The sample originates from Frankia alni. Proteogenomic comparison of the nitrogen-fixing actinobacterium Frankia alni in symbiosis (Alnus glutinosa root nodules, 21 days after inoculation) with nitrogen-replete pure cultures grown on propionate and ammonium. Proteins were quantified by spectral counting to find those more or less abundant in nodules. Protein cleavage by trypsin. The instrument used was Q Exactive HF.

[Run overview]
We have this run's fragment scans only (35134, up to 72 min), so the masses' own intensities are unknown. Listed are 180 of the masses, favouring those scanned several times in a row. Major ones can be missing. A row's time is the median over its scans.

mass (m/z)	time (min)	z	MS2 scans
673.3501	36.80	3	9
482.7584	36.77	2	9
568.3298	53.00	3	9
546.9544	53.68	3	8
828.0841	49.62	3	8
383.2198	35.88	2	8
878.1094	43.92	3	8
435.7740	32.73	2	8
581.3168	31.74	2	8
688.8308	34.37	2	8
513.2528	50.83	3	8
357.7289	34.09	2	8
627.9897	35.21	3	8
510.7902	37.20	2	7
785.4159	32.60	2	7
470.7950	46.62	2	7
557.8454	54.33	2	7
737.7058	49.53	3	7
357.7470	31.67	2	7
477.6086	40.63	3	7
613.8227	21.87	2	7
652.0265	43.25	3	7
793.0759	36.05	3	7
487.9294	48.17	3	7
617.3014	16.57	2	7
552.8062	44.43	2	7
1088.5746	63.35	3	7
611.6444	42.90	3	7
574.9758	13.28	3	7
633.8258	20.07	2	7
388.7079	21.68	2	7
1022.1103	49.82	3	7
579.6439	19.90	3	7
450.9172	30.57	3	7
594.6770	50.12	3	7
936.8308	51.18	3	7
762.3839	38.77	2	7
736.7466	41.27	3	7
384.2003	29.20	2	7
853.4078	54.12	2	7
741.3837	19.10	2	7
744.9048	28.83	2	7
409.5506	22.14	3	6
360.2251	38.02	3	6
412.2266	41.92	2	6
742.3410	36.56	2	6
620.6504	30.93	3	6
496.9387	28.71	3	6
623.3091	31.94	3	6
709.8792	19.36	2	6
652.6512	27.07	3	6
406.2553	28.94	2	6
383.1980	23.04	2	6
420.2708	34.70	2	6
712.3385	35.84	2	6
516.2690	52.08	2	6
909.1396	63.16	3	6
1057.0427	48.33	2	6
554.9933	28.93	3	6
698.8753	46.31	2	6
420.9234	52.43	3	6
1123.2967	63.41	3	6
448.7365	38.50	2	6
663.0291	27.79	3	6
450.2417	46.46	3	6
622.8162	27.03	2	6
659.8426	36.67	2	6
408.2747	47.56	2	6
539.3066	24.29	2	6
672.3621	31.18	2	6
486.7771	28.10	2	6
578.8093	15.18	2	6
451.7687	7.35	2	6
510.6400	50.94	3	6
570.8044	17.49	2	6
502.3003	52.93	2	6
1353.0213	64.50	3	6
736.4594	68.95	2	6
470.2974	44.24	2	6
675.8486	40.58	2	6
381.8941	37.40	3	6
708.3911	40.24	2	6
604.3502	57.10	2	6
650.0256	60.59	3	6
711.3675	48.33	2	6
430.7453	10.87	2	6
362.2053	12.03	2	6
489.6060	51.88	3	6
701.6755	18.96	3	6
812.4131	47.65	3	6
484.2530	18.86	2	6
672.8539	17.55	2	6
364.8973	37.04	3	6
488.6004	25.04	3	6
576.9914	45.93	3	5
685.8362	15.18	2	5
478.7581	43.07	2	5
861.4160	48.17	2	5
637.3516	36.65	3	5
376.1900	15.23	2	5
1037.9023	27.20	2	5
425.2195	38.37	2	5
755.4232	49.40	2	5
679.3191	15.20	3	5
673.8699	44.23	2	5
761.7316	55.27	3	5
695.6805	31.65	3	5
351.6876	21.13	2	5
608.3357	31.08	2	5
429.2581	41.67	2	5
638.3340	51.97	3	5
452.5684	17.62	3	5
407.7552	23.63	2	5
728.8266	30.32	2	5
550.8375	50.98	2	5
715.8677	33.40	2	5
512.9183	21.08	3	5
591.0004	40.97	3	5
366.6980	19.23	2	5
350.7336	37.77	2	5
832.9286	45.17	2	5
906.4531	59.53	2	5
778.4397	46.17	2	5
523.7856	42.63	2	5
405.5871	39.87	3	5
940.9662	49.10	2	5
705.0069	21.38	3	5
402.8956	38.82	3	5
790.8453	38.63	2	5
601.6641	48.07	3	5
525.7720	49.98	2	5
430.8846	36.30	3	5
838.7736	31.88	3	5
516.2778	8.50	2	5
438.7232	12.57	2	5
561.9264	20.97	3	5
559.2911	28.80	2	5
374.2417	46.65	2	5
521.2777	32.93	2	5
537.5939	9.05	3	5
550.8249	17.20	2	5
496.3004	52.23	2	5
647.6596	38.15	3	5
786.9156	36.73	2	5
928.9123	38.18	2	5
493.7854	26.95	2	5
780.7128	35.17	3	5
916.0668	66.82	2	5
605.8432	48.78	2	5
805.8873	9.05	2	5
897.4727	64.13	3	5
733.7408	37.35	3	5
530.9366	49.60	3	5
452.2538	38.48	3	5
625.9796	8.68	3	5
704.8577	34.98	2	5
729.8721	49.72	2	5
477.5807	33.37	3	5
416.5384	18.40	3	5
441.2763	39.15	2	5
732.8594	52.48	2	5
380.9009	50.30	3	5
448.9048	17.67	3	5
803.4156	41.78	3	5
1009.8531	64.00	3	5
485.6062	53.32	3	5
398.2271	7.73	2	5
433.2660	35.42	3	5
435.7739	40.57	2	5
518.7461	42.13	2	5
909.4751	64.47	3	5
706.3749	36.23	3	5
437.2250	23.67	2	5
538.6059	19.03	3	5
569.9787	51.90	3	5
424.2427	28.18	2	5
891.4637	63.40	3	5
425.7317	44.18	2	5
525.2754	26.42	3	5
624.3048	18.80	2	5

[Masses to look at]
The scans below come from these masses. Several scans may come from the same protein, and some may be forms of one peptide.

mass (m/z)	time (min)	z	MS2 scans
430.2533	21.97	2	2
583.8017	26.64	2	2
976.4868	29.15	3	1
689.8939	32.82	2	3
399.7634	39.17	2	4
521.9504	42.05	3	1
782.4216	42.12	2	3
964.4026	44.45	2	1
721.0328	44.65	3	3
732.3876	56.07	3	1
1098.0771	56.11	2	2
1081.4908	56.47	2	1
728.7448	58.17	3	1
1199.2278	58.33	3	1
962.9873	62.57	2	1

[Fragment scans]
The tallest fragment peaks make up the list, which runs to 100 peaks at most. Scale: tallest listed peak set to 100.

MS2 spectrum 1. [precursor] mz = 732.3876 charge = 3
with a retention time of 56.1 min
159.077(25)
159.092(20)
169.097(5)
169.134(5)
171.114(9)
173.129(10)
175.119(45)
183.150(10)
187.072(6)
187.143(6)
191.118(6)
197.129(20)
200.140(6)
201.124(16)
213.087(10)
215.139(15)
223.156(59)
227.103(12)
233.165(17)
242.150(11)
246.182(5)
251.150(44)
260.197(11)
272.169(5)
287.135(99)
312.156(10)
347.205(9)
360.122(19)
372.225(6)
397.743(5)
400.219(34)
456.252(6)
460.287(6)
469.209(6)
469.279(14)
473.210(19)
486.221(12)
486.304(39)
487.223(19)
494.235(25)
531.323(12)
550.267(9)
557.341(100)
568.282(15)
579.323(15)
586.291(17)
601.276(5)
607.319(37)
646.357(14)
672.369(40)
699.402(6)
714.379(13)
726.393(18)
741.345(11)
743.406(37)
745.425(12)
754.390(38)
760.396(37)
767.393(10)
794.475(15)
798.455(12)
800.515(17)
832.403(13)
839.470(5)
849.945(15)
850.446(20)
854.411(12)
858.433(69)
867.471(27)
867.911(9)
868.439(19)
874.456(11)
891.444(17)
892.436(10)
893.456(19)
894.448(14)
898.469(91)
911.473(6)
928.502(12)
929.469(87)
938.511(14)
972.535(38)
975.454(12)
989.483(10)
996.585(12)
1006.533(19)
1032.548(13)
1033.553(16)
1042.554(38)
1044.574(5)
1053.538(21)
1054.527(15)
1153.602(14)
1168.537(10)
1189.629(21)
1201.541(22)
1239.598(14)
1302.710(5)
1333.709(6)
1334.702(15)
Peptide call: SAQLPPGGGQIFIADADAPTLR
Conf.: 99%
From: Lipoprotein (FRAAL6527, Q0RBN4)
Peak assignments: 159.077 b2 | 169.097 int AP | 175.119 y1 | 187.072 int AD | 187.143 int TL-CO | 197.129 int TL-H2O | 215.139 int TL | 242.150 int QL | 287.135 b3 | 372.225 y3-NH3 | 400.219 b4 | 469.279 y4-NH3 | 486.304 y4 | 494.235 int PPGGGQ | 557.341 y5 | 672.369 y6 | 743.406 y7 | 849.945 y17++ | 850.446 y17++ iso1 | 858.433 y8 | 893.456 b10 | 898.469 y18++ | 929.469 y9 | 1006.533 b11 | 1042.554 y10 | 1153.602 b12 | 1189.629 y11 | 1302.710 y12

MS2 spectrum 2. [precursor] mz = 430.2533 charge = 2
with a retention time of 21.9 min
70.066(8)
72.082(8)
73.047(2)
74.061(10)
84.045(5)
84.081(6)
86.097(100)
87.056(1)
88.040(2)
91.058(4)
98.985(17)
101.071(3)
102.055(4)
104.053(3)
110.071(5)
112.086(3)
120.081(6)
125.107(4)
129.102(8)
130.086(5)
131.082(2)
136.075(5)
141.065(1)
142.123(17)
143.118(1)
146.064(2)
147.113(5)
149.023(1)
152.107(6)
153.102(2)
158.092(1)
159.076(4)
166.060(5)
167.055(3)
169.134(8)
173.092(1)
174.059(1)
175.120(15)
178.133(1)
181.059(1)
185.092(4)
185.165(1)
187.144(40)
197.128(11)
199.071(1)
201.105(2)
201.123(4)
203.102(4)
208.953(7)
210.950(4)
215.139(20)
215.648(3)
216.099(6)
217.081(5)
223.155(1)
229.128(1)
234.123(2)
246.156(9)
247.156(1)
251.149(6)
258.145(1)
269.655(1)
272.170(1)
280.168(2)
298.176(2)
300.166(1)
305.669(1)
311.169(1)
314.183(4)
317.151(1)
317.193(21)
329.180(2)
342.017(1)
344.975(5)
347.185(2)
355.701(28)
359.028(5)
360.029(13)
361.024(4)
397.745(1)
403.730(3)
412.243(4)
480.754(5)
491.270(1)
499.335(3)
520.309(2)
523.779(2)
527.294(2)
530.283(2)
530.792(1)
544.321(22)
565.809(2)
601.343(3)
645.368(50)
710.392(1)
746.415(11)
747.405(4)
Peptide call: LTTNLAAR
Conf.: 98%
From: Type 1 encapsulin shell protein (FRAAL4503, Q0RH88)
Peak assignments: 74.061 immonium T | 86.097 immonium L/I | 87.056 immonium N | 112.086 immonium R-NH3 | 158.092 y1-NH3 | 175.120 y1 | 185.092 int TT-H2O | 187.144 a2 | 197.128 b2-H2O | 203.102 int TT | 215.139 b2 | 216.099 int TN | 229.128 y2-NH3 | 246.156 y2 | 298.176 b3-H2O | 300.166 y3-NH3 | 311.169 int TNL-H2O | 314.183 y6-H2O++ | 317.193 y3 | 329.180 int TNL | 527.294 y5-NH3 | 544.321 y5 | 645.368 y6 | 746.415 y7

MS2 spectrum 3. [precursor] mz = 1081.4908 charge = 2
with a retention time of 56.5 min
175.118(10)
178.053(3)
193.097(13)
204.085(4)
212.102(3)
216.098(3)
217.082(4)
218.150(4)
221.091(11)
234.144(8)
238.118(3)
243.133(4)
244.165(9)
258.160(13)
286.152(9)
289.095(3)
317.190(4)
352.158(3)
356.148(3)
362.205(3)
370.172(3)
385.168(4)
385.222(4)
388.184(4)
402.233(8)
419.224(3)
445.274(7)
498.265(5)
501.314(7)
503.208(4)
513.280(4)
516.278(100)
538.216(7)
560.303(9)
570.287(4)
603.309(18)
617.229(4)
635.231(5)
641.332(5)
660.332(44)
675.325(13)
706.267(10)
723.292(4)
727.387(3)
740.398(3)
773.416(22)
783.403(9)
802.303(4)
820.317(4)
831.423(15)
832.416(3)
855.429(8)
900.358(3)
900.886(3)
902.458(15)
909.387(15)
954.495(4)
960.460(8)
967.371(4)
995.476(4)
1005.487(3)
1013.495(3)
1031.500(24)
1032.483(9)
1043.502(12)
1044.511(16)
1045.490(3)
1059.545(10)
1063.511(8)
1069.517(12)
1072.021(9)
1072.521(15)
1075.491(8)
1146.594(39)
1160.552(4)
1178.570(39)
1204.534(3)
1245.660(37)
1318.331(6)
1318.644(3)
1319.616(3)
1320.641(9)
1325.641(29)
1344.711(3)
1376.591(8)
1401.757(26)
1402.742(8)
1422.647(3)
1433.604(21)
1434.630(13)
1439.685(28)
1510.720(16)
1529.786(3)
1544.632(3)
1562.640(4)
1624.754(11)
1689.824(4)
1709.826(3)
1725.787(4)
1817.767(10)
Peptide call: GYTDTNANFFEELGSPGGASK
Conf.: 99%
From: Ferredoxin (fdx, Q0RCS5)
Peak assignments: 193.097 a2 | 212.102 int PGG | 216.098 int TN | 217.082 int TD | 221.091 b2 | 234.144 y2 | 243.133 int EL | 362.205 y4 | 370.172 int PGGAS | 419.224 y5 | 498.265 y6-H2O | 516.278 y6 | 538.216 b5 | 603.309 y7 | 635.231 b6-NH3 | 660.332 y8 | 706.267 b7-NH3 | 723.292 b7 | 773.416 y9 | 820.317 b8-NH3 | 902.458 y10 | 967.371 b9-NH3 | 1013.495 y11-H2O | 1031.500 y11 | 1160.552 y12-H2O | 1178.570 y12 | 1325.641 y13 | 1422.647 y14-NH3 | 1439.685 y14 | 1510.720 y15 | 1624.754 y16 | 1725.787 y17

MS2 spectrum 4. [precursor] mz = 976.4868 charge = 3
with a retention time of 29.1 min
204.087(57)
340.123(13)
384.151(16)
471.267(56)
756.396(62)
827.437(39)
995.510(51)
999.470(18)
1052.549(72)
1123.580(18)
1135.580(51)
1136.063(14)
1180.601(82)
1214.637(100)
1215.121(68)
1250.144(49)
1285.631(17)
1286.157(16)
Peptide call: GGGDAAAGTGGARPGVAGAGPAAGAGPAAGVEPAQR
Conf.: 90%
From: SSD domain-containing protein (FRAAL6779, Q0RAY7)
Peak assignments: 340.123 b5-H2O | 471.267 y4 | 756.396 y7 | 827.437 y8 | 995.510 y10 | 999.470 b13 | 1052.549 y11 | 1123.580 y12 | 1135.580 y27++ | 1180.601 y13 | 1214.637 y29++ | 1250.144 y30++

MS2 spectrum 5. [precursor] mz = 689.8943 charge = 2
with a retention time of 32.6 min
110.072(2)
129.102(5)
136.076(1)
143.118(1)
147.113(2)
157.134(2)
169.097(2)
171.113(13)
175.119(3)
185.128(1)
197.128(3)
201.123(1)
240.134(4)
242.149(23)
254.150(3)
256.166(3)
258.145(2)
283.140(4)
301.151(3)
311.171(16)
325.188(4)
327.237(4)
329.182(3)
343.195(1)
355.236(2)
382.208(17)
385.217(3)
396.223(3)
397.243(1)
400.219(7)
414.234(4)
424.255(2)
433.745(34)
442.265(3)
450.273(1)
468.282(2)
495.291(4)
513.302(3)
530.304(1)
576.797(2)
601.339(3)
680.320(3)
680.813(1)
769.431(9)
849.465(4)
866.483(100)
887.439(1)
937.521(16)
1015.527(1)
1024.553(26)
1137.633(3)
Peptide call: VAALSAPPAAGVQAR
Conf.: 99%
From: Type 1 encapsulin shell protein (FRAAL4503, Q0RH88)
Peak assignments: 143.118 a2 | 157.134 int AL-CO | 169.097 int AP | 171.113 b2 | 175.119 y1 | 185.128 int AL | 201.123 int LS | 240.134 int PAA | 242.149 b3 | 256.166 int AAL | 327.237 a4 | 343.195 int AALS | 355.236 b4 | 385.217 y8++ | 396.223 int PAAGV | 424.255 b5-H2O | 433.745 y9++ | 442.265 b5 | 495.291 b6-H2O | 513.302 b6 | 530.304 y5 | 601.339 y6 | 769.431 y8 | 849.465 y9-NH3 | 866.483 y9 | 937.521 y10 | 1024.553 y11 | 1137.633 y12

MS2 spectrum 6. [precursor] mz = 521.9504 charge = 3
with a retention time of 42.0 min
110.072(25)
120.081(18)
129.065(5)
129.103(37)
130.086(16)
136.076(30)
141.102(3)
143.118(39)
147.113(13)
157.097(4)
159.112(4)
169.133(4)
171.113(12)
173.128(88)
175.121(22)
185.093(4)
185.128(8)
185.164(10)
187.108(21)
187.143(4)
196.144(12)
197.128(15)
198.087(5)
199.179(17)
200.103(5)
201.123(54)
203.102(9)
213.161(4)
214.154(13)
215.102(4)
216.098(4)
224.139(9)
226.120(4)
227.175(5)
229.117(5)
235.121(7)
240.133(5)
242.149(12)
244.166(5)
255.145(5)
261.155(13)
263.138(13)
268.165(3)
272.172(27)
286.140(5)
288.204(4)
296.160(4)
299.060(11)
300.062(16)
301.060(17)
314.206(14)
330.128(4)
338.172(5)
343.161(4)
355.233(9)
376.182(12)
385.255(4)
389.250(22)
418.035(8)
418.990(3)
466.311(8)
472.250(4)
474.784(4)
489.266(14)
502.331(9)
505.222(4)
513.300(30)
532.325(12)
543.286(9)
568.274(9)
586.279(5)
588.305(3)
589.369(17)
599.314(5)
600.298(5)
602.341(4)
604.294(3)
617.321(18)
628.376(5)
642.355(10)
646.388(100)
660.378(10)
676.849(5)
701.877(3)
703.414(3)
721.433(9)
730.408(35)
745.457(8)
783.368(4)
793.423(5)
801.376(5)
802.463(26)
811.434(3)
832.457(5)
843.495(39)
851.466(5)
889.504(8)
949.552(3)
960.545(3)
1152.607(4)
Peptide call: TTTNSVAGSVGSITLR
Conf.: 99%
From: Lipoprotein (FRAAL6527, Q0RBN4)
Peak assignments: 175.121 y1 | 185.093 b2-H2O | 203.102 b2 | 286.140 b3-H2O | 288.204 y2 | 389.250 y3 | 502.331 y4 | 505.222 b5 | 586.279 b6-H2O | 589.369 y5 | 604.294 b6 | 628.376 y6-H2O | 646.388 y6 | 745.457 y7 | 801.376 b9-H2O | 889.504 y9 | 960.545 y10

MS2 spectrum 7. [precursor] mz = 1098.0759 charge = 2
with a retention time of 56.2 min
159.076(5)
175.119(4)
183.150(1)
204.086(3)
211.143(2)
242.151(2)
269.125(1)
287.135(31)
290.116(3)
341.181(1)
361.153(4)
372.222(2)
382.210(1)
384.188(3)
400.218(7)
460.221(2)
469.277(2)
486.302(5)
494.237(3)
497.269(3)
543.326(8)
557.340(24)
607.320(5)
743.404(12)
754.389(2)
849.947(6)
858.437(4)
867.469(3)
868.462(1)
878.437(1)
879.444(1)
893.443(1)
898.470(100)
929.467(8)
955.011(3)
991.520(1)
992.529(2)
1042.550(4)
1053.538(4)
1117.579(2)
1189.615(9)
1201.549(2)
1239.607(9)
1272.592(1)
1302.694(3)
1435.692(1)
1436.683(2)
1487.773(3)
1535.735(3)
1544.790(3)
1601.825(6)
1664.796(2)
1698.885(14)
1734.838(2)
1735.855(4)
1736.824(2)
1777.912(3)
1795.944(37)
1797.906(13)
The same neutral mass as scan 1, at another charge and at about the same time. Shared peaks include scan 1's y7, y8, y9, y10, y11, y12, y17++ and y18++.
Peptide call: SAQLPPGGGQIFIADADAPTLR
Conf.: 99%
From: Lipoprotein (FRAAL6527, Q0RBN4)
Peak assignments: 159.076 b2 | 175.119 y1 | 183.150 int LP-CO | 211.143 int LP | 242.151 int QL | 269.125 b3-H2O | 287.135 b3 | 372.222 y3-NH3 | 382.210 b4-H2O | 400.218 b4 | 469.277 y4-NH3 | 486.302 y4 | 494.237 int PPGGGQ | 497.269 b5 | 557.340 y5 | 743.404 y7 | 849.947 y17++ | 858.437 y8 | 893.443 b10 | 898.470 y18++ | 929.467 y9 | 955.011 y19++ | 1042.550 y10 | 1189.615 y11 | 1302.694 y12 | 1487.773 y14 | 1544.790 y15 | 1601.825 y16 | 1698.885 y17 | 1777.912 y18-H2O | 1795.944 y18

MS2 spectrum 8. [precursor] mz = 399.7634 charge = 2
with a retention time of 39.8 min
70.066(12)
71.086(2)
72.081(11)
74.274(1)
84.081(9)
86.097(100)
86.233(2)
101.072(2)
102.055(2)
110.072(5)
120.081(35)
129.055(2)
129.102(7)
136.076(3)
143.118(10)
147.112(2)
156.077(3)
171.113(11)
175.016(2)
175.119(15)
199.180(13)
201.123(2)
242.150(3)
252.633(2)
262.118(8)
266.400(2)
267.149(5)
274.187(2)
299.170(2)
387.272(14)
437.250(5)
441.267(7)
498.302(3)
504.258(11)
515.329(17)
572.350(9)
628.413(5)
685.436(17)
Peptide call: unidentified

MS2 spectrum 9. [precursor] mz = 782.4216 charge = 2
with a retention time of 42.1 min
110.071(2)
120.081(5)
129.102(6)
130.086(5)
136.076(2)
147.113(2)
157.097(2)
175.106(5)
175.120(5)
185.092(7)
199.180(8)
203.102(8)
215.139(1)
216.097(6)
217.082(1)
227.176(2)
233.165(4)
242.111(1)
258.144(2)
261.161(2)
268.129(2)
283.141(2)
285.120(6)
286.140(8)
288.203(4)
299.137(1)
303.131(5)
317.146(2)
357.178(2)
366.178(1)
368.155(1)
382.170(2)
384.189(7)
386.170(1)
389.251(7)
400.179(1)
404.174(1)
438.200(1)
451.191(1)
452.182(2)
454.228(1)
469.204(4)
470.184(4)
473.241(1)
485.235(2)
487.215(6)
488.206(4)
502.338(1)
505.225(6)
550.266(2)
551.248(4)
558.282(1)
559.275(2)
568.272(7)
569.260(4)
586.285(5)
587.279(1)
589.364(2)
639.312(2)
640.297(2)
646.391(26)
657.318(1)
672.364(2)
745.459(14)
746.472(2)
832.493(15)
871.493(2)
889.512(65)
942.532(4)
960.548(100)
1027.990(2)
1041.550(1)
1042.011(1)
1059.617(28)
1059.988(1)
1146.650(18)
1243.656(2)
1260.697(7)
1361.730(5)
The same neutral mass as scan 6, in a different charge state and at about the same time. The peaks in common include scan 6's y2, y3, y4, y5, y6, y7, y9 and y10.
Peptide call: TTTNSVAGSVGSITLR
Conf.: 99%
From: Lipoprotein (FRAAL6527, Q0RBN4)
Peak assignments: 129.102 int VG-CO | 157.097 int VG | 175.106 a2 | 175.120 y1 | 185.092 b2-H2O | 203.102 b2 | 215.139 int IT | 216.097 int TN | 258.144 int SVA | 285.120 int TNS-H2O | 286.140 b3-H2O | 288.203 y2 | 299.137 int TTN-H2O | 303.131 int TNS | 317.146 int TTN | 389.251 y3 | 400.179 b4-H2O | 487.215 b5-H2O | 488.206 b5-NH3 | 502.338 y4 | 505.225 b5 | 586.285 b6-H2O | 587.279 b6-NH3 | 589.364 y5 | 646.391 y6 | 657.318 b7-H2O | 672.364 y14-H2O++ | 745.459 y7 | 832.493 y8 | 871.493 y9-H2O | 889.512 y9 | 942.532 y10-H2O | 960.548 y10 | 1059.617 y11 | 1146.650 y12 | 1243.656 y13-NH3 | 1260.697 y13 | 1361.730 y14

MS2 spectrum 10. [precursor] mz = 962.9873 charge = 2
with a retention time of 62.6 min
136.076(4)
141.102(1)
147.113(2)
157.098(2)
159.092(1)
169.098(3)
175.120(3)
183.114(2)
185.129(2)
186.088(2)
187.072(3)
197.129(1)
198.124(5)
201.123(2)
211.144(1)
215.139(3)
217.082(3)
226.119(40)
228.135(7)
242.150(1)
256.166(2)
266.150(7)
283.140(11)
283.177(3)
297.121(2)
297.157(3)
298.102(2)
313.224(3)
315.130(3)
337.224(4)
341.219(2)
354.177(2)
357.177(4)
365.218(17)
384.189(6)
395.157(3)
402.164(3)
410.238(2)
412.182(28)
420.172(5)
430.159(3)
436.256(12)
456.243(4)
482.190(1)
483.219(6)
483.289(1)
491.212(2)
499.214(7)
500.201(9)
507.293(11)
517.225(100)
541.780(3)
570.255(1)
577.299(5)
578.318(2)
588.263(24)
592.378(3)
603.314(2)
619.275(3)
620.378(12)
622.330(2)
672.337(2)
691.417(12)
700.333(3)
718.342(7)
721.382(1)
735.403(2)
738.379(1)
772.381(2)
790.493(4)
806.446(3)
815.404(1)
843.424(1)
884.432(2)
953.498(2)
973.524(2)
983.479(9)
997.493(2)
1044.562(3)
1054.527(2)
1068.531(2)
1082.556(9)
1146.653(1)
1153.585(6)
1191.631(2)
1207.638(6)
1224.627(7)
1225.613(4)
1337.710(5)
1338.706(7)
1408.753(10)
Peptide call: VGALDFDPPAVAALAPQGES
Conf.: 99%
From: Ferredoxin (fdx, Q0RCS5)
Peak assignments: 141.102 int PA-CO | 157.098 b2 | 169.098 int PA | 185.129 int AL | 186.088 int QG | 187.072 int GE | 198.124 int PQ-CO | 217.082 y2-H2O | 226.119 int PQ | 228.135 b3 | 242.150 int GAL | 256.166 int AAL | 266.150 int PPA | 283.140 int PQG | 297.121 int QGE-H2O | 297.157 int APQ | 313.224 a4 | 315.130 int QGE | 341.219 b4 | 354.177 int APQG | 357.177 int GALD | 365.218 int PPAV | 402.164 y4-H2O | 410.238 int LAPQ | 412.182 int PQGE | 420.172 y4 | 436.256 int PPAVA | 456.243 b5 | 491.212 int LDFD | 499.214 y5-H2O | 500.201 y5-NH3 | 507.293 int PPAVAA | 517.225 y5 | 570.255 y6-H2O | 588.263 y6 | 603.314 b6 | 700.333 b7-H2O | 718.342 b7 | 772.381 y8 | 815.404 b8 | 843.424 y9 | 983.479 b10 | 1082.556 b11 | 1153.585 b12 | 1207.638 y13 | 1224.627 b13 | 1337.710 b14 | 1338.706 b14 iso1 | 1408.753 b15

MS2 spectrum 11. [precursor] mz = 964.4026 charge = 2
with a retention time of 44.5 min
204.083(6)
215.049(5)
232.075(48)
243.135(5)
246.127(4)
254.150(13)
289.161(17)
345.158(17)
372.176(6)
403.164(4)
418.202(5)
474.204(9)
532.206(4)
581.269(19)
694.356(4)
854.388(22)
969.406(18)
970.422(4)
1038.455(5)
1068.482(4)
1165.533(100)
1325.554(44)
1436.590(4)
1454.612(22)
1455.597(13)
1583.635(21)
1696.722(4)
Peptide call: AC(+57.02)IEEC(+57.02)PVDC(+57.02)IYEGGR
Conf.: 99%
From: Ferredoxin (fdx, Q0RCS5)
Peak assignments: 204.083 a2 | 232.075 b2 | 243.135 int IE | 289.161 y3 | 345.158 b3 | 372.176 int IEE | 403.164 int C(+57.02)IE | 418.202 y4 | 474.204 b4 | 532.206 int C(+57.02)IEE | 581.269 y5 | 694.356 y6 | 854.388 y7 | 969.406 y8 | 1068.482 y9 | 1165.533 y10 | 1325.554 y11 | 1436.590 y12-H2O | 1454.612 y12 | 1583.635 y13 | 1696.722 y14

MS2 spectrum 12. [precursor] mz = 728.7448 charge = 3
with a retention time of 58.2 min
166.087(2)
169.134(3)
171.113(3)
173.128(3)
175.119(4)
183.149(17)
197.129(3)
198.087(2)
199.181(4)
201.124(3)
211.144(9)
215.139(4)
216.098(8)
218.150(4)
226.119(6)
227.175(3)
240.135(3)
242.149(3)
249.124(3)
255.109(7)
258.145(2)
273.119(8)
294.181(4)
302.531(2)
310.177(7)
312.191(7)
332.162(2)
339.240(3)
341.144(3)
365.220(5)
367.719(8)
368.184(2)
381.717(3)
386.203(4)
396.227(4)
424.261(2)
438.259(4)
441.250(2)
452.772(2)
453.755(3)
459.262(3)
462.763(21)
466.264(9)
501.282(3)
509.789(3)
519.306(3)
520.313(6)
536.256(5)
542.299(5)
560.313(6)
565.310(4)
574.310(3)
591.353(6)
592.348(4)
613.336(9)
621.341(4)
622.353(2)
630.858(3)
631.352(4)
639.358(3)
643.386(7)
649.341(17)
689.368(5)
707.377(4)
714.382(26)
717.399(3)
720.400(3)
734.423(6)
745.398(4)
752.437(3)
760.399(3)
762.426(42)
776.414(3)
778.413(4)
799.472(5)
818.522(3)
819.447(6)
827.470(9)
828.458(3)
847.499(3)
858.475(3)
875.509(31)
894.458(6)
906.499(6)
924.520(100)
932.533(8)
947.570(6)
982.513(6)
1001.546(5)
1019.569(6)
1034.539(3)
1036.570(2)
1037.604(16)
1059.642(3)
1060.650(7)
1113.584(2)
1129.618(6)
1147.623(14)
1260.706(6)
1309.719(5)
Peptide call: GVQHNLLIGSQLPITFTFAK
Conf.: 99%
From: Lipoprotein (FRAAL6527, Q0RBN4)
Peak assignments: 171.113 int IG | 183.149 int LP-CO | 197.129 int IT-H2O | 198.087 int SQ-H2O | 199.181 int LL-CO | 201.124 y2-NH3 | 211.144 int LP | 215.139 int IT | 216.098 int SQ | 218.150 y2 | 227.175 int LL | 240.135 int IGS-H2O | 242.149 int QL | 249.124 int TF | 255.109 int GSQ-H2O | 258.145 int IGS | 273.119 int GSQ | 294.181 int PIT-H2O | 312.191 int PIT | 365.220 y3 | 381.717 b7++ | 386.203 int IGSQ | 438.259 b8++ | 453.755 y8-H2O++ | 459.262 int PITF | 462.763 y8++ | 466.264 y4 | 501.282 b10-H2O++ | 519.306 y9++ | 536.256 b5 | 560.313 int PITFT | 565.310 b11-H2O++ | 574.310 b11++ | 613.336 y5 | 630.858 b12++ | 649.341 b6 | 707.377 int PITFTF | 714.382 y6 | 745.398 b7-NH3 | 762.426 b7 | 827.470 y7 | 875.509 b8 | 924.520 y8 | 932.533 b9 | 1001.546 b10-H2O | 1019.569 b10 | 1037.604 y9 | 1129.618 b11-H2O | 1147.623 b11 | 1260.706 b12 | 1309.719 y12

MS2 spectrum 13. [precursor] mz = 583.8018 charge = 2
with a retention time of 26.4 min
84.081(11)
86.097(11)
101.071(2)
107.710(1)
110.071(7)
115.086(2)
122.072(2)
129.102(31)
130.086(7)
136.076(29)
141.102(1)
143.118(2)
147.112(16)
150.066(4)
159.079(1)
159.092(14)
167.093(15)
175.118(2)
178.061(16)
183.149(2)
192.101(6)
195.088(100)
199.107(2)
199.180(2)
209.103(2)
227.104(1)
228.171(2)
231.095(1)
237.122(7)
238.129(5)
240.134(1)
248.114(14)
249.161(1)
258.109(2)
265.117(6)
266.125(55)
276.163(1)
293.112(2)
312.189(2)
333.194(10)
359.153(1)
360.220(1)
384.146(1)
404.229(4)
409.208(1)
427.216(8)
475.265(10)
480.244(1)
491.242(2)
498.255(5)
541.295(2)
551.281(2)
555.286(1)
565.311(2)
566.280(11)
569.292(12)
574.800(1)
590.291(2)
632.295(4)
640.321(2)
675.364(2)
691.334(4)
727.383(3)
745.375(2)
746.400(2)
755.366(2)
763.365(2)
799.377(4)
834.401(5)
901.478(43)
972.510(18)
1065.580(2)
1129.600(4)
Peptide call: GHAPLTDAAWK
Conf.: 99%
From: Type 1 encapsulin shell protein (FRAAL4503, Q0RH88)
Peak assignments: 84.081 immonium K-NH3 | 86.097 immonium L/I | 110.071 immonium H | 129.102 y1-H2O | 130.086 y1-NH3 | 147.112 y1 | 159.092 immonium W | 167.093 a2 | 195.088 b2 | 209.103 int HA | 238.129 a3 | 248.114 b3-H2O | 258.109 int DAA | 266.125 b3 | 312.189 int PLT | 333.194 y2 | 359.153 int TDAA | 404.229 y3 | 427.216 int PLTD | 475.265 y4 | 498.255 int PLTDA | 555.286 y10++ | 569.292 int PLTDAA | 574.800 prec-H2O++ | 590.291 y5 | 691.334 y6 | 745.375 b8-H2O | 763.365 b8 | 834.401 b9 | 901.478 y8 | 972.510 y9

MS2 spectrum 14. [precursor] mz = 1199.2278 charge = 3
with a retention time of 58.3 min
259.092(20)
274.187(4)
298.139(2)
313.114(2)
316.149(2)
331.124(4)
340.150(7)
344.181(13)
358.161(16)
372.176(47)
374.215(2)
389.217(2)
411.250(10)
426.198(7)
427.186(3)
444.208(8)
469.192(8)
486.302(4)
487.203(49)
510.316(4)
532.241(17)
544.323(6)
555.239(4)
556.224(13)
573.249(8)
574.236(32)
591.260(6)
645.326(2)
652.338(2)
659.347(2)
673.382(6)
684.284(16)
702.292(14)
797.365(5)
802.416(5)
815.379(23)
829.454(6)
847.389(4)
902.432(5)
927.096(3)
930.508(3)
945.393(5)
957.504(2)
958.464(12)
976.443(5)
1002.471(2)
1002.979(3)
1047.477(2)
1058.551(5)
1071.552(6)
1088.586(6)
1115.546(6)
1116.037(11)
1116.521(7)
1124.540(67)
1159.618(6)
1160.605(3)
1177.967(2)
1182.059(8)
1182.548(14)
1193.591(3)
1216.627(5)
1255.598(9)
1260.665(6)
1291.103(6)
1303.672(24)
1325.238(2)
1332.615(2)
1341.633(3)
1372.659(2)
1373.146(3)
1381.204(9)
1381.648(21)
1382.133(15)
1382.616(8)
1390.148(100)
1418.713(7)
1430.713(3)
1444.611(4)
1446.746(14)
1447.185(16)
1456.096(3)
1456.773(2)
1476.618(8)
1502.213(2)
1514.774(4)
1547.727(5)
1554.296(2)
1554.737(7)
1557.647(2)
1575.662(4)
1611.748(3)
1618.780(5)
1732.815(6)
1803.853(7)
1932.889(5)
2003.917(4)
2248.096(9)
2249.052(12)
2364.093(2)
Peptide call: no confident match

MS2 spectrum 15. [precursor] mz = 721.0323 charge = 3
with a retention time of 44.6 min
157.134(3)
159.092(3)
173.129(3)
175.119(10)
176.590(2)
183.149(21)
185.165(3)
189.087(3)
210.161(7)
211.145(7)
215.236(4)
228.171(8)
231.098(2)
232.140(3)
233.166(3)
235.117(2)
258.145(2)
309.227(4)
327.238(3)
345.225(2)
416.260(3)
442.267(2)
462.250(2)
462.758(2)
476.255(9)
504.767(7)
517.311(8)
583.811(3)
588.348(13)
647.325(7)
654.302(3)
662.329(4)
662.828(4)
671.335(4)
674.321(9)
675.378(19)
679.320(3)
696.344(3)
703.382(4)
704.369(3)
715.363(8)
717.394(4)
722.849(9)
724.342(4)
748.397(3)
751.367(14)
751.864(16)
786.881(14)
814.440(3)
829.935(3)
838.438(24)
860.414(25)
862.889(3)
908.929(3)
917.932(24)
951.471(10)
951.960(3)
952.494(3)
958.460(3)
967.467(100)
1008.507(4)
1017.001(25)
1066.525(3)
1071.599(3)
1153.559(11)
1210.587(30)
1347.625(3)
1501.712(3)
Peptide call: KVVDFAGPHGWEYSATALGR
Conf.: 99%
From: Type 1 encapsulin shell protein (FRAAL4503, Q0RH88)
Peak assignments: 159.092 immonium W | 175.119 y1 | 210.161 b2-H2O | 211.145 b2-NH3 | 228.171 b2 | 232.140 y2 | 235.117 int PH | 309.227 b3-H2O | 327.238 b3 | 345.225 y3 | 416.260 y4 | 442.267 b4 | 476.255 b9++ | 504.767 b10++ | 517.311 y5 | 588.348 y6 | 662.329 b12++ | 662.828 b12++ iso1 | 674.321 y12++ | 675.378 y7 | 715.363 prec-NH3+++ | 717.394 b7 | 722.849 y13++ | 751.367 y14++ | 751.864 y14++ iso1 | 786.881 y15++ | 814.440 b8 | 838.438 y8 | 860.414 y16++ | 908.929 b17++ | 917.932 y17++ | 958.460 y18-H2O++ | 967.467 y9 | 1008.507 b10 | 1017.001 y19++ | 1153.559 y10 | 1210.587 y11 | 1347.625 y12 | 1501.712 y14

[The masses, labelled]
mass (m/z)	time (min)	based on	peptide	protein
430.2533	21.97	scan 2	LTTNLAAR	Type 1 encapsulin shell protein (Q0RH88)
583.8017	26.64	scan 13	GHAPLTDAAWK	Type 1 encapsulin shell protein (Q0RH88)
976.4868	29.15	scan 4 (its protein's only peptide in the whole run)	GGGDAAAGTGGARPGVAGAGPAAGAGPAAGVEPAQR	SSD domain-containing protein (Q0RAY7) (rests on one peptide)
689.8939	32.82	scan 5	VAALSAPPAAGVQAR	Type 1 encapsulin shell protein (Q0RH88)
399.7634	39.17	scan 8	not assigned	-
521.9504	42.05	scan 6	TTTNSVAGSVGSITLR	Lipoprotein (Q0RBN4)
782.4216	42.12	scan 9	TTTNSVAGSVGSITLR	Lipoprotein (Q0RBN4)
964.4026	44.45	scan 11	AC(+57.02)IEEC(+57.02)PVDC(+57.02)IYEGGR	fdx
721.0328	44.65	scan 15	KVVDFAGPHGWEYSATALGR	Type 1 encapsulin shell protein (Q0RH88)
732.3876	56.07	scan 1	SAQLPPGGGQIFIADADAPTLR	Lipoprotein (Q0RBN4)
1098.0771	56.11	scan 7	SAQLPPGGGQIFIADADAPTLR	Lipoprotein (Q0RBN4)
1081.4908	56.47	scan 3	GYTDTNANFFEELGSPGGASK	fdx
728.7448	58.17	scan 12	GVQHNLLIGSQLPITFTFAK	Lipoprotein (Q0RBN4)
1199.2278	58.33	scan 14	not assigned	-
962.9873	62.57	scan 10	VGALDFDPPAVAALAPQGES	fdx

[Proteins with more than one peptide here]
- Scans 1, 6, 7, 9 and 12: 3 peptides of Lipoprotein (FRAAL6527, Q0RBN4). These scans cover residues 81-96 and 142-183 of its 266 residues.
- Scans 2, 5, 13 and 15: 4 peptides of Type 1 encapsulin shell protein (FRAAL4503, Q0RH88). These scans cover residues 7-17 and 27-69 of its 273 residues.
- Scans 3, 10 and 11: 3 peptides of Ferredoxin (fdx, Q0RCS5). These scans cover residues 16-31 and 67-107 of its 107 residues.